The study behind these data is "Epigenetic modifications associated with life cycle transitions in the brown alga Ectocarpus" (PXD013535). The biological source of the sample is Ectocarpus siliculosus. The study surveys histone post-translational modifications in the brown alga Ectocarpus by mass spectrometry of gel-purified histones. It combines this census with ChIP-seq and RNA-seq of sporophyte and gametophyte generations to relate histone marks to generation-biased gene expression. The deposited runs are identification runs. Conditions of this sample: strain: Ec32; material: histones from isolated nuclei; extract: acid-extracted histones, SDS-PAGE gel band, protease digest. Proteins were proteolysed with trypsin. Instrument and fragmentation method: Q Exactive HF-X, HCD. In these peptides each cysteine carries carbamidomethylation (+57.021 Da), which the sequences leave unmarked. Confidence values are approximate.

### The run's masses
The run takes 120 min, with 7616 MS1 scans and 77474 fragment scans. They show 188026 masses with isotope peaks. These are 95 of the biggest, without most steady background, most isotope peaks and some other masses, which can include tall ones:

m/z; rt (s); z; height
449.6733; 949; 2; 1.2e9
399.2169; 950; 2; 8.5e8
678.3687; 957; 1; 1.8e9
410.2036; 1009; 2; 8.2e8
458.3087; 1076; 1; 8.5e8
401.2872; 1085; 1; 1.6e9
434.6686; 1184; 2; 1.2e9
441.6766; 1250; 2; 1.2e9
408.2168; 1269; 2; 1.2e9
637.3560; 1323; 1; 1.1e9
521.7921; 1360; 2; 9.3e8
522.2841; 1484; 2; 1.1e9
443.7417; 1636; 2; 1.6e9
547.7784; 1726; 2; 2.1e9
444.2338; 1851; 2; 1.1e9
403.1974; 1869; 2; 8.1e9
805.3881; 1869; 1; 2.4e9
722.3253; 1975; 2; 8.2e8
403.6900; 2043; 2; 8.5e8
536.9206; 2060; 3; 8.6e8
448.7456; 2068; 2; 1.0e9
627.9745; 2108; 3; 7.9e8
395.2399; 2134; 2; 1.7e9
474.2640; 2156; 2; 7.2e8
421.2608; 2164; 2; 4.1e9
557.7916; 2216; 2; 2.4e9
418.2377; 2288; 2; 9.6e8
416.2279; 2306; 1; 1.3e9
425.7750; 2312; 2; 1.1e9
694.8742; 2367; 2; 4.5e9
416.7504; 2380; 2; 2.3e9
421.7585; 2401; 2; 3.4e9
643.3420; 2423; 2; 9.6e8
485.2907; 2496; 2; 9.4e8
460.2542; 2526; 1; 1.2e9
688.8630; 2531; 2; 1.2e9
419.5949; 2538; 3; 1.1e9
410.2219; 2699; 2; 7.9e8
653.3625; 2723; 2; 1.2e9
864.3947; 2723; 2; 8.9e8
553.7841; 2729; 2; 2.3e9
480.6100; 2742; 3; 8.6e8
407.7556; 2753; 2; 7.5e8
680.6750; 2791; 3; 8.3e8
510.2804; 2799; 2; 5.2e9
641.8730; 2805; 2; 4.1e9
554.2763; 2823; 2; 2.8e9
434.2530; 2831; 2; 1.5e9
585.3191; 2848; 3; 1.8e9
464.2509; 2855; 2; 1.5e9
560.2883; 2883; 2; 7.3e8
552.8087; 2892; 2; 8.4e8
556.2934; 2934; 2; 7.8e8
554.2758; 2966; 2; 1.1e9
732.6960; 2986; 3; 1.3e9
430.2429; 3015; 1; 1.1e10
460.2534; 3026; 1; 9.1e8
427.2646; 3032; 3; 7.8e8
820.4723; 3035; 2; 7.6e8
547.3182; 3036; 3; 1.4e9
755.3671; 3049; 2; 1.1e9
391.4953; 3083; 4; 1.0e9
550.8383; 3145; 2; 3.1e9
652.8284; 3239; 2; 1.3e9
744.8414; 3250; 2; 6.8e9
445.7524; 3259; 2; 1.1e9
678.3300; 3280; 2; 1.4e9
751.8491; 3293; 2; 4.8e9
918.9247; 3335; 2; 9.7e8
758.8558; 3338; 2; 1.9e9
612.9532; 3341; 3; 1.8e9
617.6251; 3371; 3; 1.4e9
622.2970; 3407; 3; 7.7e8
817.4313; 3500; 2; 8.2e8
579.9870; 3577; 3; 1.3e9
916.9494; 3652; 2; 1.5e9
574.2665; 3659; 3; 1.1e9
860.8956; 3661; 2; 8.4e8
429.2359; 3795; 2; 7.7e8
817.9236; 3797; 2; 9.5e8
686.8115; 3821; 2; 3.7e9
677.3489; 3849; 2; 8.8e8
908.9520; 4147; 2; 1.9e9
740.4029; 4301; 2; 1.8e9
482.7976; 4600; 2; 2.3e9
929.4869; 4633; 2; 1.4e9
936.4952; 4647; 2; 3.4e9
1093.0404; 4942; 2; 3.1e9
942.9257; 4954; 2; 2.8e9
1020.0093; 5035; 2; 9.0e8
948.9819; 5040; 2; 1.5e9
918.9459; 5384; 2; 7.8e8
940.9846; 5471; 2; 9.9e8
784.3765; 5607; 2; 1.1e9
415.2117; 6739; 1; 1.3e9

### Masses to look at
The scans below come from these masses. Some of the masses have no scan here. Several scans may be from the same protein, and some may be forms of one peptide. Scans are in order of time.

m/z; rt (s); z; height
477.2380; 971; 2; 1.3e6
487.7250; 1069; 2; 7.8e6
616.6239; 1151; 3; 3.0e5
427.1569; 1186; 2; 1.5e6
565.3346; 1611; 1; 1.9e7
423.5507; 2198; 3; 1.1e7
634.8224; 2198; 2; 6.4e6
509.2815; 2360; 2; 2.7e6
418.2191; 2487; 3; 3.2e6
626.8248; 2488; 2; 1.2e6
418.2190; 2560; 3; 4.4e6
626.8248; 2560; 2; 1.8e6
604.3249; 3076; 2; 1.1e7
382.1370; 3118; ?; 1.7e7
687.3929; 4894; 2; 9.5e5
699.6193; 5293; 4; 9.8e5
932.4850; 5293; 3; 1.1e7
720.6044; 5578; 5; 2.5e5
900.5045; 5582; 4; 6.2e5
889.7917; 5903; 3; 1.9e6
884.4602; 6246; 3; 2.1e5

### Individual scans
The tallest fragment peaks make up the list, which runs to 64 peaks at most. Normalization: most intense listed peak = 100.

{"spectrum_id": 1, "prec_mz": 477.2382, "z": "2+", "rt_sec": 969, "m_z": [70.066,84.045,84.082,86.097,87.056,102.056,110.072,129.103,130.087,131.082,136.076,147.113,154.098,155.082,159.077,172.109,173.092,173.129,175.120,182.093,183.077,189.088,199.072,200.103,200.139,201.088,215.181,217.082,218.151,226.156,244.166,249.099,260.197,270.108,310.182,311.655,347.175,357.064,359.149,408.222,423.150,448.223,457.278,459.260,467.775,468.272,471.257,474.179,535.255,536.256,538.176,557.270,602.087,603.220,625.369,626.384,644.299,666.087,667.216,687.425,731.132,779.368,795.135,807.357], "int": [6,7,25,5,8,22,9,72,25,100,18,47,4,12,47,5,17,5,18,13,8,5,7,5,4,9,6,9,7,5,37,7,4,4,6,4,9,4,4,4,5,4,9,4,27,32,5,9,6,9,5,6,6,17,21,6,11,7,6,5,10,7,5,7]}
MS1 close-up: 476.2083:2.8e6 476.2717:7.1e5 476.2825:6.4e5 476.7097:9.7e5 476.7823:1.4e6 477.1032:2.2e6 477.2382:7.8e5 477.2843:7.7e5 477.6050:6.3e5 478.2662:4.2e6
Rank 1: AAREESYK [good]
From: Globin domain-containing protein (Esi_0341_0029, D7FYD1)
Matched peaks: 84.05 -> Imm-E-H2O | 84.08 -> Imm-K-NH3 | 102.06 -> Imm-E | 129.10 -> y1-H2O | 130.09 -> y1-NH3 | 136.08 -> Imm-Y | 147.11 -> y1 | 310.18 -> y2 | 557.27 -> b5 | 644.30 -> b6 | 779.37 -> a7 | 807.36 -> b7

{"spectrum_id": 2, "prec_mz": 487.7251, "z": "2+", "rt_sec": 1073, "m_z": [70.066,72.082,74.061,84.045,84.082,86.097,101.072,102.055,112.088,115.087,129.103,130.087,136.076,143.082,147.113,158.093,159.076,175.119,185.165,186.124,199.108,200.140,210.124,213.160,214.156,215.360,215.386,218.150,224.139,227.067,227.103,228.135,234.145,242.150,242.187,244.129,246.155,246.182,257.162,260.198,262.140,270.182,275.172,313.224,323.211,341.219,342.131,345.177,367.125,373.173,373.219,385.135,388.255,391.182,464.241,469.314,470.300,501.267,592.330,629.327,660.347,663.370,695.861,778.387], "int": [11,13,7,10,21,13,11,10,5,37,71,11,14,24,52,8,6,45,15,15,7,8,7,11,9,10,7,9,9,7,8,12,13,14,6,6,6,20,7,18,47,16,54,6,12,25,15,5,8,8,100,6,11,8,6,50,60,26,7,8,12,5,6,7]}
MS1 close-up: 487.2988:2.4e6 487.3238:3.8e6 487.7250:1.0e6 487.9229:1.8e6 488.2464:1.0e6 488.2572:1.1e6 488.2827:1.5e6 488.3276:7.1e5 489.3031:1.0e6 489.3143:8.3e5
Rank 1: EDTGAPAGEK [good]
From: Globin domain-containing protein (Esi_0341_0029, D7FYD1)
Matched peaks: 70.07 -> Imm-P | 74.06 -> Imm-T | 84.05 -> Imm-E-H2O | 84.08 -> Imm-K-NH3 | 102.06 -> a1 | 129.10 -> y1-H2O | 130.09 -> y1-NH3 | 147.11 -> y1 | 227.07 -> b2-H2O | 385.14 -> b4-H2O | 501.27 -> y5 | 629.33 -> y7

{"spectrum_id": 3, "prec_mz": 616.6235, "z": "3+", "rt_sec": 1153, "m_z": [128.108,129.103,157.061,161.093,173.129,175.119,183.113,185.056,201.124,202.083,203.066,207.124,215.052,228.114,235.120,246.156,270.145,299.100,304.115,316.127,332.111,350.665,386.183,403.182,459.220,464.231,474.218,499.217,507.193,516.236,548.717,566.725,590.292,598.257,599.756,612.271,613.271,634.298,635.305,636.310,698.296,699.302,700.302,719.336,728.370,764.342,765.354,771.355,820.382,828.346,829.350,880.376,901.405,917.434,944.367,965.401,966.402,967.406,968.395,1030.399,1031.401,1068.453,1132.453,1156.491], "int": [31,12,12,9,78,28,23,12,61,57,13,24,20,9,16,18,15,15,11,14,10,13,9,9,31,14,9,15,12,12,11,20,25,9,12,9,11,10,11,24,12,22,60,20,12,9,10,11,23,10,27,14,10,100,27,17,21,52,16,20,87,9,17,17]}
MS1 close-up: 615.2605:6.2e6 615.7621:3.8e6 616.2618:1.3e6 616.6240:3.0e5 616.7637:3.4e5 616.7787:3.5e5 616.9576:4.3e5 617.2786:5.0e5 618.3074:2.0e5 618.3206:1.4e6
Rank 1: GGAVHGGEQQGVAPM(ox)HGSR [good]
From: Uncharacterized protein (Esi_0402_0017, D7G0H4)
Matched peaks: 175.12 -> y1 | 350.67 -> y6++ | 386.18 -> y7++ | 464.23 -> y9++ | 765.35 -> b16++ | 771.36 -> y7

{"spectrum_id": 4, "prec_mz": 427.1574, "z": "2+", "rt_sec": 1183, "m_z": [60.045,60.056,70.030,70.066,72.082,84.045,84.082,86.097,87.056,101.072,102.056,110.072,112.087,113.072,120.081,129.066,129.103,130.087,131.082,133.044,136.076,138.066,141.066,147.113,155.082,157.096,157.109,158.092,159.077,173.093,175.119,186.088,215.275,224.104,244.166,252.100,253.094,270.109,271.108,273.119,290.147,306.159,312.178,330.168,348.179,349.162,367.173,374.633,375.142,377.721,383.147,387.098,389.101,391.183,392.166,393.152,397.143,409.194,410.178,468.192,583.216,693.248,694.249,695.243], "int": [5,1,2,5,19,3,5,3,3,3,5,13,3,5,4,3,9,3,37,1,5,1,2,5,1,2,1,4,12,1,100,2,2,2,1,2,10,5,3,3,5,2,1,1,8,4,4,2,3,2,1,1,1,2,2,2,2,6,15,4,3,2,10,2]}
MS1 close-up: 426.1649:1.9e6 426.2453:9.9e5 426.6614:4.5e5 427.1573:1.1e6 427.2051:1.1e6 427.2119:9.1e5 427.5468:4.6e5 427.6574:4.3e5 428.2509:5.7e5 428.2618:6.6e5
Rank 1: unknown

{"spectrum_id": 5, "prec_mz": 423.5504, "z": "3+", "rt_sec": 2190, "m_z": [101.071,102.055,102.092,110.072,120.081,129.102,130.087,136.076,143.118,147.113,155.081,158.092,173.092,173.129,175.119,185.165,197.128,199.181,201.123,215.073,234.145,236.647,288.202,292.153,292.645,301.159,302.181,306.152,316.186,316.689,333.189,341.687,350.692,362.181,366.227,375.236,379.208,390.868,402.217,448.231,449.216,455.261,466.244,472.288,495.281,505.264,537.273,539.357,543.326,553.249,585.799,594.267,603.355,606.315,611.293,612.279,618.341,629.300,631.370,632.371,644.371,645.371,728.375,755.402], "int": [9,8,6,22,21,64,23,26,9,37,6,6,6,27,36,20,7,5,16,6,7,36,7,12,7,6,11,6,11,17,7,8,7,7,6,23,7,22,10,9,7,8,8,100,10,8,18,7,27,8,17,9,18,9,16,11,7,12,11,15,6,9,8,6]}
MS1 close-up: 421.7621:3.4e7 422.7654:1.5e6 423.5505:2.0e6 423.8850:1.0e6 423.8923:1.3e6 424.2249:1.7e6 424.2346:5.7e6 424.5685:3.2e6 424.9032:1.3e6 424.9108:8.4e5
Rank 1: M(ox)DQFKPM(ox)LVK [good]
From: Globin domain-containing protein (Esi_0341_0029, D7FYD1)
Matched peaks: 101.07 -> Imm-Q | 120.08 -> Imm-F | 129.10 -> y1-H2O | 130.09 -> y1-NH3 | 147.11 -> y1 | 302.18 -> y5++ | 366.23 -> y6++ | 402.22 -> parent-CH4SO+++ | 495.28 -> y8-NH3++ | 539.36 -> y5-CH4SO | 553.25 -> b9-NH3++ | 603.36 -> y5
Apparently also in the isolation window: QIHSYVAPSLR, charge 3, m/z 424.23; its peaks: 175.12 -> y1 | 288.20 -> y2 | 375.24 -> y3 | 379.21 -> b3 | 466.24 -> b4 | 472.29 -> y4 | 543.33 -> y5 | 629.30 -> b5 | 728.38 -> b6

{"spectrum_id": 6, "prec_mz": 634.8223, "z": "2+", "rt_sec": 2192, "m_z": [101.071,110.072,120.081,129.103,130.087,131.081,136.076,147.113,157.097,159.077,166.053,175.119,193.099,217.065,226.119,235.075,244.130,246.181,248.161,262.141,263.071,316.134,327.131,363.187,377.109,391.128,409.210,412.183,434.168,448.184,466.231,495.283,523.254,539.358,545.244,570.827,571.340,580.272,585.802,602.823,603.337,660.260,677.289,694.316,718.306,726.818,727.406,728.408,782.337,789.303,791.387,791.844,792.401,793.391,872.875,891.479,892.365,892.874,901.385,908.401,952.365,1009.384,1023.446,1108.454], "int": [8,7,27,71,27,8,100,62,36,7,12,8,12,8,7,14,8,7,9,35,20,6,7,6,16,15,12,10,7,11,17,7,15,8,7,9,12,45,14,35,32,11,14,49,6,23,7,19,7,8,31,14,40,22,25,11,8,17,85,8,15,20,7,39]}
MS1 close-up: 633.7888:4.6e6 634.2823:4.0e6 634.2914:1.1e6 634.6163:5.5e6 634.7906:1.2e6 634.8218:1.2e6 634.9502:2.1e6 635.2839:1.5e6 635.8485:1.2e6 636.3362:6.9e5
Rank 1: M(ox)DQFKPM(ox)LVK [good]
From: Globin domain-containing protein (Esi_0341_0029, D7FYD1)
Matched peaks: 101.07 -> Imm-Q | 120.08 -> Imm-F | 129.10 -> y1-H2O | 130.09 -> y1-NH3 | 147.11 -> y1 | 235.08 -> a2 | 246.18 -> y2 | 263.07 -> b2 | 327.13 -> b3-CH4SO | 391.13 -> b3 | 495.28 -> y8-NH3++ | 539.36 -> y5-CH4SO | 602.82 -> parent-CH4SO++ | 892.37 -> b7-H2O

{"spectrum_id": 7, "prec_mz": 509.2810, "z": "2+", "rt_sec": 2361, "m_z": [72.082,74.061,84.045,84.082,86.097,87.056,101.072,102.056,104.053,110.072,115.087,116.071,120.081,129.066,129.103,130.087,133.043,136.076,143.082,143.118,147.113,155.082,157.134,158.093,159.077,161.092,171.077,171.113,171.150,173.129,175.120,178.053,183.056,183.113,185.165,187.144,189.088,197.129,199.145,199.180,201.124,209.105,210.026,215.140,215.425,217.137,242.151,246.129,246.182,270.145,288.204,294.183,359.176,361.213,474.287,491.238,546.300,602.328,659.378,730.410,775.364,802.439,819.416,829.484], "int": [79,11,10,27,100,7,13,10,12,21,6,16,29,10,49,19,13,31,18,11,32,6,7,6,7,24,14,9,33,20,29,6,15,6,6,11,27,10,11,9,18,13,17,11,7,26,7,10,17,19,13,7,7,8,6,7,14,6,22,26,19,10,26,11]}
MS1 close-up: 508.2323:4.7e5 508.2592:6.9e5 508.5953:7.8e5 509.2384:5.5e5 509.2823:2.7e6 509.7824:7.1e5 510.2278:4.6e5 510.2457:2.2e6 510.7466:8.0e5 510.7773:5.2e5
Rank 1: STVANALDVK [firm]
From: Adenylyl-sulfate kinase (Esi_0359_0011, D7FZA4)
Matched peaks: 72.08 -> Imm-V | 74.06 -> Imm-T | 84.08 -> Imm-K-NH3 | 86.10 -> Imm-L/I | 87.06 -> Imm-N | 129.10 -> y1-H2O | 130.09 -> y1-NH3 | 147.11 -> y1 | 161.09 -> a2 | 171.08 -> b2-H2O | 189.09 -> b2 | 246.18 -> y2 | 270.15 -> b3-H2O | 361.21 -> y3 | 474.29 -> y4 | 659.38 -> y6 | 730.41 -> y7 | 829.48 -> y8

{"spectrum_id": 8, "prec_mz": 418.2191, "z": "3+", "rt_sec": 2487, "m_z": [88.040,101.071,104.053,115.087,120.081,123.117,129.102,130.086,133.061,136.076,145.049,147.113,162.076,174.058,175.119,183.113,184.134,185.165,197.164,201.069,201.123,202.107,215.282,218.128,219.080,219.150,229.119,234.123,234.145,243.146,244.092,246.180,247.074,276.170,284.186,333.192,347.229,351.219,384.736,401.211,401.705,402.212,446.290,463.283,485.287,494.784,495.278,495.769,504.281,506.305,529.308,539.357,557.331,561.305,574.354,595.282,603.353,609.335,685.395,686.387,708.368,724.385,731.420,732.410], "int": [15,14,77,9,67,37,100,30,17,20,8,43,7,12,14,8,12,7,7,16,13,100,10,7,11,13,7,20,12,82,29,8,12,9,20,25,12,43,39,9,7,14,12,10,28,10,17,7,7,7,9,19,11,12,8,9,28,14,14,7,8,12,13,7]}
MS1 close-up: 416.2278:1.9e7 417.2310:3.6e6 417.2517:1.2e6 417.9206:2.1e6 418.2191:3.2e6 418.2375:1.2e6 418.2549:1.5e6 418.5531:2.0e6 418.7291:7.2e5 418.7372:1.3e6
Relative to scan 6, this peptide measures about 15.99 Da lighter. Recurring here: that scan's y1 and y2. Shifted by that mass: scan 6's b2 to 247.07.
Rank 1: MDQFKPM(ox)LVK [firm]
From: Globin domain-containing protein (Esi_0341_0029, D7FYD1)
Matched peaks: 88.04 -> Imm-D | 101.07 -> Imm-Q | 104.05 -> Imm-M | 120.08 -> Imm-F | 129.10 -> y1-H2O | 130.09 -> y1-NH3 | 147.11 -> y1 | 219.08 -> a2 | 246.18 -> y2 | 247.07 -> b2 | 495.28 -> y8-NH3++ | 506.31 -> y4 | 529.31 -> y9-CH4SO++ | 539.36 -> y5-CH4SO | 561.31 -> y9++ | 603.35 -> y5

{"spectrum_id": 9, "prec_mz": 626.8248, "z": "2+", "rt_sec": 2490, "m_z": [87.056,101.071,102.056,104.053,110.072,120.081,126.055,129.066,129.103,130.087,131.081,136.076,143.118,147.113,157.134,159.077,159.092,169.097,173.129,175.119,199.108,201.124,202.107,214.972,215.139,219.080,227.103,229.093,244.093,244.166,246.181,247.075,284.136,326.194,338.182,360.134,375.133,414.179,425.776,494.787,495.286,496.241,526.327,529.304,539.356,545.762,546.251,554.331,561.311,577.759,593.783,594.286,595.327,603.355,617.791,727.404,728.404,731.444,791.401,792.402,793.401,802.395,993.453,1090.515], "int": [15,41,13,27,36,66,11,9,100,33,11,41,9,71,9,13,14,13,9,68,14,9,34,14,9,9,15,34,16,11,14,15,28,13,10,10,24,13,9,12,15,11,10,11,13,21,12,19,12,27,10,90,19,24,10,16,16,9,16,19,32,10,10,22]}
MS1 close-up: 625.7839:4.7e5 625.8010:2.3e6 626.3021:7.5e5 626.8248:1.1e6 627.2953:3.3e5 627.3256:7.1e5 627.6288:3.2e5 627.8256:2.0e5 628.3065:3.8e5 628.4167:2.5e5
The same neutral mass as scan 8, at another charge and at about the same time. Shared peaks include scan 8's b2, y1, y2, y5 and y9++.
Rank 1: MDQFKPM(ox)LVK [firm]
From: Globin domain-containing protein (Esi_0341_0029, D7FYD1)
Matched peaks: 101.07 -> Imm-Q | 104.05 -> Imm-M | 120.08 -> Imm-F | 129.10 -> y1-H2O | 130.09 -> y1-NH3 | 147.11 -> y1 | 219.08 -> a2 | 246.18 -> y2 | 247.08 -> b2 | 375.13 -> b3 | 529.30 -> y9-CH4SO++ | 539.36 -> y5-CH4SO | 561.31 -> y9++ | 603.36 -> y5 | 731.44 -> y6

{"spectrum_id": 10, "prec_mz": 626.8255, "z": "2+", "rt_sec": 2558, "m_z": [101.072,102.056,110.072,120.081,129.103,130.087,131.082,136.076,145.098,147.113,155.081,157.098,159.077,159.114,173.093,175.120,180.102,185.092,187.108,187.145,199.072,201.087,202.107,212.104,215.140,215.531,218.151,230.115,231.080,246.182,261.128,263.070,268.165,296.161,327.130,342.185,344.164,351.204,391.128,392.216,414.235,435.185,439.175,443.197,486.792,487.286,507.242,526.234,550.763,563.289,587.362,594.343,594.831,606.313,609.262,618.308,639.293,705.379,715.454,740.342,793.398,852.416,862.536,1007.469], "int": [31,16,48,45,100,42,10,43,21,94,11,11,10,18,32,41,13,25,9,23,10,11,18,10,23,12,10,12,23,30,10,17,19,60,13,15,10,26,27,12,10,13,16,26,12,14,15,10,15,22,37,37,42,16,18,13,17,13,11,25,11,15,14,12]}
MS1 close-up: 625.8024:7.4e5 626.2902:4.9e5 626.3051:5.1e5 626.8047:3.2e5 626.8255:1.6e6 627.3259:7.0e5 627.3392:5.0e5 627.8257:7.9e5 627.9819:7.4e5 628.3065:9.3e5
Compared with scan 6, this peptide measures about 15.99 Da lighter. Recurring here: that scan's b2, b3, y1 and y2.
Rank 1: M(ox)DQFKPMLVK [firm]
From: Globin domain-containing protein (Esi_0341_0029, D7FYD1)
Matched peaks: 101.07 -> Imm-Q | 120.08 -> Imm-F | 129.10 -> y1-H2O | 130.09 -> y1-NH3 | 147.11 -> y1 | 199.07 -> b2-CH4SO | 246.18 -> y2 | 263.07 -> b2 | 327.13 -> b3-CH4SO | 342.19 -> int PML | 391.13 -> b3 | 487.29 -> y8-NH3++ | 587.36 -> y5 | 594.83 -> parent-CH4SO++ | 618.31 -> parent-NH3++ | 715.45 -> y6 | 862.54 -> y7 | 1007.47 -> b8

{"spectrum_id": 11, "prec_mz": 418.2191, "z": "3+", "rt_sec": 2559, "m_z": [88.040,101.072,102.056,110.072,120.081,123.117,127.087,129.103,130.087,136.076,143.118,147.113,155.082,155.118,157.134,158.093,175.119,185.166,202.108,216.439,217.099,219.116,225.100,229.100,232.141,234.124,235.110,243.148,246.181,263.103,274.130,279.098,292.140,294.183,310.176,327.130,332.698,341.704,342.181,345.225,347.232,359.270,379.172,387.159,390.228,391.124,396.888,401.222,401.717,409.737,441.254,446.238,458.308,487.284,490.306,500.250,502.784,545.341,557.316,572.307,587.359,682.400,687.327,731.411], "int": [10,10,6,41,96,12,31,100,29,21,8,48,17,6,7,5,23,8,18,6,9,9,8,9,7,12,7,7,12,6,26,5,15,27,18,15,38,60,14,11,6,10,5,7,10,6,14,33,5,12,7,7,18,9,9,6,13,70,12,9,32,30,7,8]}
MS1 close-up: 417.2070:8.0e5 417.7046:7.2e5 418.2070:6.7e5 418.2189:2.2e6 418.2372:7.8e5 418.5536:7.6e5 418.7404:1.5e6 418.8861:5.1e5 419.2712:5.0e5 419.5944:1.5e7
Same neutral mass as scan 10, at another charge and at about the same time. Shared peaks include that scan's b3, y1, y2 and y5.
Rank 1: M(ox)DQFKPMLVK [firm]
From: Globin domain-containing protein (Esi_0341_0029, D7FYD1)
Matched peaks: 88.04 -> Imm-D | 101.07 -> Imm-Q | 120.08 -> Imm-F | 129.10 -> y1-H2O | 130.09 -> y1-NH3 | 147.11 -> y1 | 246.18 -> y2 | 294.18 -> y5++ | 327.13 -> b3-CH4SO | 359.27 -> y3 | 391.12 -> b3 | 396.89 -> parent-CH4SO+++ | 441.25 -> int PMLV | 487.28 -> y8-NH3++ | 490.31 -> y4 | 587.36 -> y5

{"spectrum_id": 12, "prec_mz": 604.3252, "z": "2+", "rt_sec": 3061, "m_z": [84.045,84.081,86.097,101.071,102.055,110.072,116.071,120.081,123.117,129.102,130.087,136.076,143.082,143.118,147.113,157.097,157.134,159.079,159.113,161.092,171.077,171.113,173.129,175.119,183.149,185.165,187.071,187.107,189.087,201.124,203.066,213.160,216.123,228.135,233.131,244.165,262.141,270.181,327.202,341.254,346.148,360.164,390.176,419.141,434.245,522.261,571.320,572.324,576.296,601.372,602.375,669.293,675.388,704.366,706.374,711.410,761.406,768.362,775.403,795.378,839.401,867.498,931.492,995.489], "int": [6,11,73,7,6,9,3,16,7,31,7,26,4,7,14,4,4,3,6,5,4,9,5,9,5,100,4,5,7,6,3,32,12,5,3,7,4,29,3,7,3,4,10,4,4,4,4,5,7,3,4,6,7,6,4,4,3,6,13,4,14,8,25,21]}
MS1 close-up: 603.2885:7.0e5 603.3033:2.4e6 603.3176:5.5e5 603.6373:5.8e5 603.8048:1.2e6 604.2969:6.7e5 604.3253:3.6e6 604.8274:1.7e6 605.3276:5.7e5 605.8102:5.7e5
Rank 1: VIGVAVM(ox)M(ox)LDK [firm]
From: Globin domain-containing protein (Esi_0341_0029, D7FYD1)
Matched peaks: 84.08 -> Imm-K-NH3 | 86.10 -> Imm-L/I | 129.10 -> y1-H2O | 130.09 -> y1-NH3 | 143.12 -> int IG-CO | 147.11 -> y1 | 157.10 -> int GV | 171.11 -> int IG | 185.17 -> a2 | 213.16 -> b2 | 228.14 -> int GVA | 262.14 -> y2 | 270.18 -> b3 | 327.20 -> int GVAV | 522.26 -> y4 | 572.32 -> parent-CH4SO++ | 669.29 -> y5 | 704.37 -> y6-CH4SO | 768.36 -> y6 | 775.40 -> y7-CH4SO | 839.40 -> y7 | 931.49 -> y9-CH4SO | 995.49 -> y9

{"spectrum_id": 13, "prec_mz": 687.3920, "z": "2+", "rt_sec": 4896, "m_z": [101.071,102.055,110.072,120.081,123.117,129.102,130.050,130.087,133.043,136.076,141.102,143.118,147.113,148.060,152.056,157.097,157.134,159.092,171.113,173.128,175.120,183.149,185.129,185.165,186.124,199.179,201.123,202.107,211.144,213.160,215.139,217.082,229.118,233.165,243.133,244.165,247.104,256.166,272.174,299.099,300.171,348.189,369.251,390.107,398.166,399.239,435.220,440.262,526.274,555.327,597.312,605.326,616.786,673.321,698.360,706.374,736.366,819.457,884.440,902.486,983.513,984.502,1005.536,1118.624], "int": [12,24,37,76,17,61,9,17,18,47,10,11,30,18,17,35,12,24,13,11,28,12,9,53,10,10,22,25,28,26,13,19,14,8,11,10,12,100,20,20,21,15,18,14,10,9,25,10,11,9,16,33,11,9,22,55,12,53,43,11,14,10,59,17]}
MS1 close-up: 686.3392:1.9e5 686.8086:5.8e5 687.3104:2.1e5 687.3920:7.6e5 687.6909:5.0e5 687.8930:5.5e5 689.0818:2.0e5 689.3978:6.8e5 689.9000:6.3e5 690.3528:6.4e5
Rank 1: GVVLWLTGLSGSGK [firm]
From: Adenylyl-sulfate kinase (Esi_0359_0011, D7FZA4)
Matched peaks: 129.10 -> a2 | 130.09 -> y1-NH3 | 147.11 -> y1 | 157.10 -> b2 | 159.09 -> Imm-W | 186.12 -> y2-H2O | 256.17 -> b3 | 348.19 -> y4 | 369.25 -> b4 | 399.24 -> int VLW | 435.22 -> y5 | 555.33 -> b5 | 605.33 -> y7 | 706.37 -> y8 | 819.46 -> y9 | 1005.54 -> y10 | 1118.62 -> y11
Apparently also in the isolation window: DGGCVWTAGFFR, charge 2, m/z 686.81; its peaks: 175.12 -> y1 | 390.11 -> b4 | 526.27 -> y4 | 597.31 -> y5 | 698.36 -> y6 | 884.44 -> y7 | 983.51 -> y8

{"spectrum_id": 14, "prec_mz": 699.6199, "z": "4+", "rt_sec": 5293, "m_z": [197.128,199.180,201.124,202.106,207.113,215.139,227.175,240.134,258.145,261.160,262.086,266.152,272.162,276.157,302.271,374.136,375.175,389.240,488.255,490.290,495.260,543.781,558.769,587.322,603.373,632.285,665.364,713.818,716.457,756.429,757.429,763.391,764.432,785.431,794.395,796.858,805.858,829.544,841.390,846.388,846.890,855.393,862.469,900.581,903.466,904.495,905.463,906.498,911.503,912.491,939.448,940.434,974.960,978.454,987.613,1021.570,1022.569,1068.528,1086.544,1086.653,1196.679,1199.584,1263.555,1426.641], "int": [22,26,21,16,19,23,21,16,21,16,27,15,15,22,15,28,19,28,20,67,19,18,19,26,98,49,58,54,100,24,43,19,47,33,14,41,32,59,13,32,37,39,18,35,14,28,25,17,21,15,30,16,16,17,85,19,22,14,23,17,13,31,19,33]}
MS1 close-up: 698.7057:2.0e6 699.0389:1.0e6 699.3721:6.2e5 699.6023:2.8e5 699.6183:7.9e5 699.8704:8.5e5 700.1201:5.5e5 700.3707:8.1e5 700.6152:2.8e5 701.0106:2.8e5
Rank 1: KHVTYGVTDDM(ox)YPSVVSALLITLEK [firm]
From: Globin domain-containing protein (Esi_0341_0029, D7FYD1)
Matched peaks: 197.13 -> int IT-H2O | 199.18 -> int LL-CO | 201.12 -> int VT | 215.14 -> int IT | 227.18 -> int LL | 258.15 -> y2-H2O | 272.16 -> int SAL | 276.16 -> y2 | 389.24 -> y3 | 490.29 -> y4 | 558.77 -> b10++ | 603.37 -> y5 | 632.29 -> b11++ | 713.82 -> b12++ | 716.46 -> y6 | 785.43 -> b7 | 796.86 -> b14-H2O++ | 805.86 -> b14++ | 829.54 -> y7 | 846.39 -> b15-H2O++ | 846.89 -> b15-NH3++ | 855.39 -> b15++ | 900.58 -> y8 | 939.45 -> b17-H2O++ | 974.96 -> b18-H2O++ | 987.61 -> y9 | 1263.56 -> b11 | 1426.64 -> b12

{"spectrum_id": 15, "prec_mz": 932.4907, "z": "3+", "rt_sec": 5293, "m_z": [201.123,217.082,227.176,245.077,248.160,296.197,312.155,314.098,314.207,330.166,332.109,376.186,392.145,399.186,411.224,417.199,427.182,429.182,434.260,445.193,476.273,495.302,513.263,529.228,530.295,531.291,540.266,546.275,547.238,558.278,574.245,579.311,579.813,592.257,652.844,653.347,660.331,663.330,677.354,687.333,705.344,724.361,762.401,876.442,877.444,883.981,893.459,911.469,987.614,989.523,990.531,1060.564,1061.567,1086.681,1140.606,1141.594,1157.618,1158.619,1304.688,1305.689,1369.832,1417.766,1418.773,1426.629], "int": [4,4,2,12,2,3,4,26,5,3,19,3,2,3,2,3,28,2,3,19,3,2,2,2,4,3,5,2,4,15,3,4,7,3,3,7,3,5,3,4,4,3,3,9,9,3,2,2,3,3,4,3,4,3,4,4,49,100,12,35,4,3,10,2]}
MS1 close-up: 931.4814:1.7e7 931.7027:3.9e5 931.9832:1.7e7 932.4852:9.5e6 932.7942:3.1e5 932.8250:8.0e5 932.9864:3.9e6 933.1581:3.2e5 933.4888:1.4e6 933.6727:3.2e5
Rank 1: no reliable match
A peptide near this m/z would explain some peaks: DESLLFPAINVNDSVTK, charge 2, m/z 931.48; its peaks: 245.08 -> b2 | 248.16 -> y2 | 332.11 -> b3 | 434.26 -> y4 | 445.19 -> b4 | 558.28 -> b5 | 663.33 -> y6 | 705.34 -> b6 | 762.40 -> y7 | 876.44 -> y8 | 989.52 -> y9 | 1060.56 -> y10 | 1157.62 -> y11 | 1304.69 -> y12 | 1417.77 -> y13

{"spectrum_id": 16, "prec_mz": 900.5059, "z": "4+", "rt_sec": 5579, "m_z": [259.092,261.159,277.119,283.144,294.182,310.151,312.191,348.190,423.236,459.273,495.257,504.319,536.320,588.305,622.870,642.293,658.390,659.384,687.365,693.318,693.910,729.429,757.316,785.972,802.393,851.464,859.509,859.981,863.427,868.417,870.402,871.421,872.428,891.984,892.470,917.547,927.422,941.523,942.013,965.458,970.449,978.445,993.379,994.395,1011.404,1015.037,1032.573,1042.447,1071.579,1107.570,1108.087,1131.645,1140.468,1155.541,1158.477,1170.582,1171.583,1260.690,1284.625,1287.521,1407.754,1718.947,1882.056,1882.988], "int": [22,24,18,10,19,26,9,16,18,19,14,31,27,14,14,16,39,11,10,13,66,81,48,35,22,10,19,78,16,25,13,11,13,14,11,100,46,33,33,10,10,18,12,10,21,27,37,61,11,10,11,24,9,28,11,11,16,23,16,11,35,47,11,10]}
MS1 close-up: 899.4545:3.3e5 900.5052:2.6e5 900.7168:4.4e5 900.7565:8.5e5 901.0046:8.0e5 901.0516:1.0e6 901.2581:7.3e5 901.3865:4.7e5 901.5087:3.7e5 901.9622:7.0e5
Rank 1: THALLKPIQIEAAAIFYPTLFEVDPSTKPLFK [firm]
From: Globin domain-containing protein (Esi_0341_0029, D7FYD1)
Matched peaks: 261.16 -> int IF | 277.12 -> int FE | 294.18 -> y2 | 310.15 -> b3 | 312.19 -> int PTL | 423.24 -> b4 | 459.27 -> y8++ | 495.26 -> int AIFY | 504.32 -> y4 | 536.32 -> b5 | 588.31 -> int PTLFE | 622.87 -> b11++ | 658.39 -> b12++ | 693.91 -> b13++ | 729.43 -> b14++ | 785.97 -> b15++ | 851.46 -> y15-NH3++ | 859.51 -> b16++ | 859.98 -> y15++ | 917.55 -> y8 | 1015.04 -> y17++ | 1032.57 -> y9 | 1071.58 -> y18++ | 1131.65 -> y10 | 1260.69 -> y11 | 1407.75 -> y12 | 1718.95 -> y15

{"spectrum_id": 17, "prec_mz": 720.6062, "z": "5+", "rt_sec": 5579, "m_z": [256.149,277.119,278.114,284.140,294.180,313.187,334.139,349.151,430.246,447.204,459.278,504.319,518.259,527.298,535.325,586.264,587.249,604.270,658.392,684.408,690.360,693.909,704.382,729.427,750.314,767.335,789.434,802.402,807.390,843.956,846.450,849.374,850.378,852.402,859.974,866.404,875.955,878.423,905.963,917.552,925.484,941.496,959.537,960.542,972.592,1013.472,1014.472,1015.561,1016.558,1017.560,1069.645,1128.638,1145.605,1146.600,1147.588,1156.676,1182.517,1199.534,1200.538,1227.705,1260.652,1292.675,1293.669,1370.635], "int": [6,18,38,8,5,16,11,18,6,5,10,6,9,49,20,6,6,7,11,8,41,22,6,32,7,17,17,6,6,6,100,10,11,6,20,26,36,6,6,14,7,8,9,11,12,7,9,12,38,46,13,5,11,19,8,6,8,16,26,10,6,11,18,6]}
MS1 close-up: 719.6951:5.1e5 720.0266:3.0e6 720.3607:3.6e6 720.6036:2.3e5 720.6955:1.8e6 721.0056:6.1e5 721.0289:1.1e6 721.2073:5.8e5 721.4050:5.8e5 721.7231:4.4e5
Same neutral mass as scan 16, in a different charge state and at about the same time. The peaks in common include that scan's b12++, b13++, b14++, y2, y4, y8, y8++ and y15++.
Rank 1: THALLKPIQIEAAAIFYPTLFEVDPSTKPLFK [good]
From: Globin domain-containing protein (Esi_0341_0029, D7FYD1)
Matched peaks: 294.18 -> y2 | 459.28 -> y8++ | 504.32 -> y4 | 658.39 -> b12++ | 693.91 -> b13++ | 704.38 -> y12++ | 729.43 -> b14++ | 859.97 -> y15++ | 917.55 -> y8 | 941.50 -> y16++ | 1227.71 -> b11-NH3
Apparently also in the isolation window: YNAPASYVFEGIGVYPWPK, charge 3, m/z 720.03; its peaks: 278.11 -> b2 | 349.15 -> b3 | 430.25 -> y3 | 527.30 -> y4 | 604.27 -> b6 | 690.36 -> y5 | 767.34 -> b7 | 789.43 -> y6 | 846.45 -> y7 | 866.40 -> b8 | 959.54 -> y8 | 1013.47 -> b9 | 1016.56 -> y9 | 1145.61 -> y10 | 1199.53 -> b11 | 1292.68 -> y11

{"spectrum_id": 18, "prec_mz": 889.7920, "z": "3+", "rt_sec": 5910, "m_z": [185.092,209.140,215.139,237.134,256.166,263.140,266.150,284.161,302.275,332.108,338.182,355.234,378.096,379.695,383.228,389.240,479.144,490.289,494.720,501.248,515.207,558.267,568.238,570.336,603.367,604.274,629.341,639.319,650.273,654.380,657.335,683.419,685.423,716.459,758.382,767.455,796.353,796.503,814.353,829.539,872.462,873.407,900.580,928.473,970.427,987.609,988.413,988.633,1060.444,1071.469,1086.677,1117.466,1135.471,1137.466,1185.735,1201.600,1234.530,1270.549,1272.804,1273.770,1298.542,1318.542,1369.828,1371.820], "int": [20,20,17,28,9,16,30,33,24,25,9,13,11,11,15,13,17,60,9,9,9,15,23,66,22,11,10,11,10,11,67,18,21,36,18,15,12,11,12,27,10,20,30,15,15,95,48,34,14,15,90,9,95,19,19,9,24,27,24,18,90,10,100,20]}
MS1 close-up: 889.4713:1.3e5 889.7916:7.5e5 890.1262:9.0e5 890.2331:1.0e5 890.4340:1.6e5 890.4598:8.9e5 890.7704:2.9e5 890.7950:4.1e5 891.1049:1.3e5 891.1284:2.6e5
Compared with scan 14, the neutral mass is about 128.10 Da lighter. Shared peaks include that scan's y3, y4, y5, y6, y7, y8 and y9. Moved by the same mass, divided by the ion's charge: that scan's b7 to 657.34 (b6 here), b10++ to 494.72 (b9++ here), b11 to 1135.47 (b10 here), b11++ to 568.24 (b10++ here), b12 to 1298.54 (b11 here).
Rank 1: HVTYGVTDDM(ox)YPSVVSALLITLEK [firm]
From: Globin domain-containing protein (Esi_0341_0029, D7FYD1)
Matched peaks: 185.09 -> int PS | 209.14 -> a2 | 215.14 -> int IT | 237.13 -> b2 | 266.15 -> int PSV-H2O | 284.16 -> int PSV | 332.11 -> int TDD | 338.18 -> b3 | 378.10 -> int DDM(ox) | 379.70 -> b7++ | 383.23 -> int PSVV | 389.24 -> y3 | 479.14 -> int TDDM(ox) | 490.29 -> y4 | 494.72 -> b9++ | 501.25 -> b4 | 558.27 -> b5 | 568.24 -> b10++ | 603.37 -> y5 | 629.34 -> a6 | 639.32 -> b6-H2O | 657.34 -> b6 | 685.42 -> y13++ | 716.46 -> y6 | 758.38 -> b7 | 829.54 -> y7 | 873.41 -> b8 | 900.58 -> y8 | 970.43 -> b9-H2O | 987.61 -> y9 | 1071.47 -> b10-CH4SO | 1086.68 -> y10 | 1117.47 -> b10-H2O | 1135.47 -> b10 | 1185.74 -> y11 | 1234.53 -> b11-CH4SO | 1298.54 -> b11 | 1369.83 -> y13

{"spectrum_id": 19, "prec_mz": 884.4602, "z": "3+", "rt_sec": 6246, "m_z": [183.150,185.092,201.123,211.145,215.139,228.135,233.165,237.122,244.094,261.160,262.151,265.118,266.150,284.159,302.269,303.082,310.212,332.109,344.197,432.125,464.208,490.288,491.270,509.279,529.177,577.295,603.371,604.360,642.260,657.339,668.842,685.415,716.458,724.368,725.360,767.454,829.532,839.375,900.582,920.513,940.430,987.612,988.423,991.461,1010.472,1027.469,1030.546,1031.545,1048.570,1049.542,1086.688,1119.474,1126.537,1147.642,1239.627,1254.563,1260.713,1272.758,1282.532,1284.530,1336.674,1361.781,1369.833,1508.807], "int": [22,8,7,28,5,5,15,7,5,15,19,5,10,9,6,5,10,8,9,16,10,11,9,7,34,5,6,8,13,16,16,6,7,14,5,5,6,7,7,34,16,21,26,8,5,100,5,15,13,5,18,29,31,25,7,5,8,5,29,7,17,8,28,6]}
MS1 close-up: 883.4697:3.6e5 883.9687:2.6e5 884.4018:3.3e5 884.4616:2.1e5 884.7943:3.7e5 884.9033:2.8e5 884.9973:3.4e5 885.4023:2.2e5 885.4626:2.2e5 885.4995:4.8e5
Compared with scan 18, this peptide measures about 16.00 Da lighter. Shared peaks include scan 18's y5, y6, y7, y8, y9, y10, y13 and y13++. Moved by the same mass: that scan's b10 to 1119.47, b11 to 1282.53.
Rank 1: HVTYGVTDDMYPSVVSALLITLEK [firm]
From: Globin domain-containing protein (Esi_0341_0029, D7FYD1)
Matched peaks: 266.15 -> int PSV-H2O | 284.16 -> int PSV | 332.11 -> int TDD | 490.29 -> y4 | 603.37 -> y5 | 657.34 -> b6 | 685.42 -> y13++ | 716.46 -> y6 | 829.53 -> y7 | 900.58 -> y8 | 987.61 -> y9 | 988.42 -> b9 | 1086.69 -> y10 | 1119.47 -> b10 | 1272.76 -> y12 | 1282.53 -> b11 | 1369.83 -> y13

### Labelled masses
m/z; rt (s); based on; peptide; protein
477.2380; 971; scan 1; AAREESYK; Globin domain-containing protein (D7FYD1)
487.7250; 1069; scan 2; EDTGAPAGEK; Globin domain-containing protein (D7FYD1)
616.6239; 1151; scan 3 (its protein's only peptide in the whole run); GGAVHGGEQQGVAPM(ox)HGSR; Uncharacterized protein (D7G0H4) (rests on one peptide)
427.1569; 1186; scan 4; unknown; -
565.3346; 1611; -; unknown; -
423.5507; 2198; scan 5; M(ox)DQFKPM(ox)LVK; Globin domain-containing protein (D7FYD1)
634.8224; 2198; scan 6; M(ox)DQFKPM(ox)LVK; Globin domain-containing protein (D7FYD1)
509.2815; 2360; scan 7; STVANALDVK; Adenylyl-sulfate kinase (D7FZA4)
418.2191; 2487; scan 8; MDQFKPM(ox)LVK; Globin domain-containing protein (D7FYD1)
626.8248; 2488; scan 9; MDQFKPM(ox)LVK; Globin domain-containing protein (D7FYD1)
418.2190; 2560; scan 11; M(ox)DQFKPMLVK; Globin domain-containing protein (D7FYD1)
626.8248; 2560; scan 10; M(ox)DQFKPMLVK; Globin domain-containing protein (D7FYD1)
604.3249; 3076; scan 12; VIGVAVM(ox)M(ox)LDK; Globin domain-containing protein (D7FYD1)
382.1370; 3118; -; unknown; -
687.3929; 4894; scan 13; GVVLWLTGLSGSGK; Adenylyl-sulfate kinase (D7FZA4)
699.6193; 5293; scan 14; KHVTYGVTDDM(ox)YPSVVSALLITLEK; Globin domain-containing protein (D7FYD1)
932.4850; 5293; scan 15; unknown; -
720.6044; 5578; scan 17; THALLKPIQIEAAAIFYPTLFEVDPSTKPLFK; Globin domain-containing protein (D7FYD1)
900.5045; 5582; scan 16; THALLKPIQIEAAAIFYPTLFEVDPSTKPLFK; Globin domain-containing protein (D7FYD1)
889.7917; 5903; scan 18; HVTYGVTDDM(ox)YPSVVSALLITLEK; Globin domain-containing protein (D7FYD1)
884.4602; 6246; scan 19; HVTYGVTDDMYPSVVSALLITLEK; Globin domain-containing protein (D7FYD1)

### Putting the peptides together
- Scans 1, 2, 5, 6, 8, 9, 10, 11, 12, 14, 16, 17, 18 and 19: 7 peptides of Globin domain-containing protein (Esi_0341_0029, D7FYD1). These scans cover residues 6-13, 19-50, 64-84, 88-112 and 143-152 of its 180 residues.
- Scans 7 and 13: 2 peptides of Adenylyl-sulfate kinase (Esi_0359_0011, D7FZA4). These scans cover residues 37-60 of its 226 residues.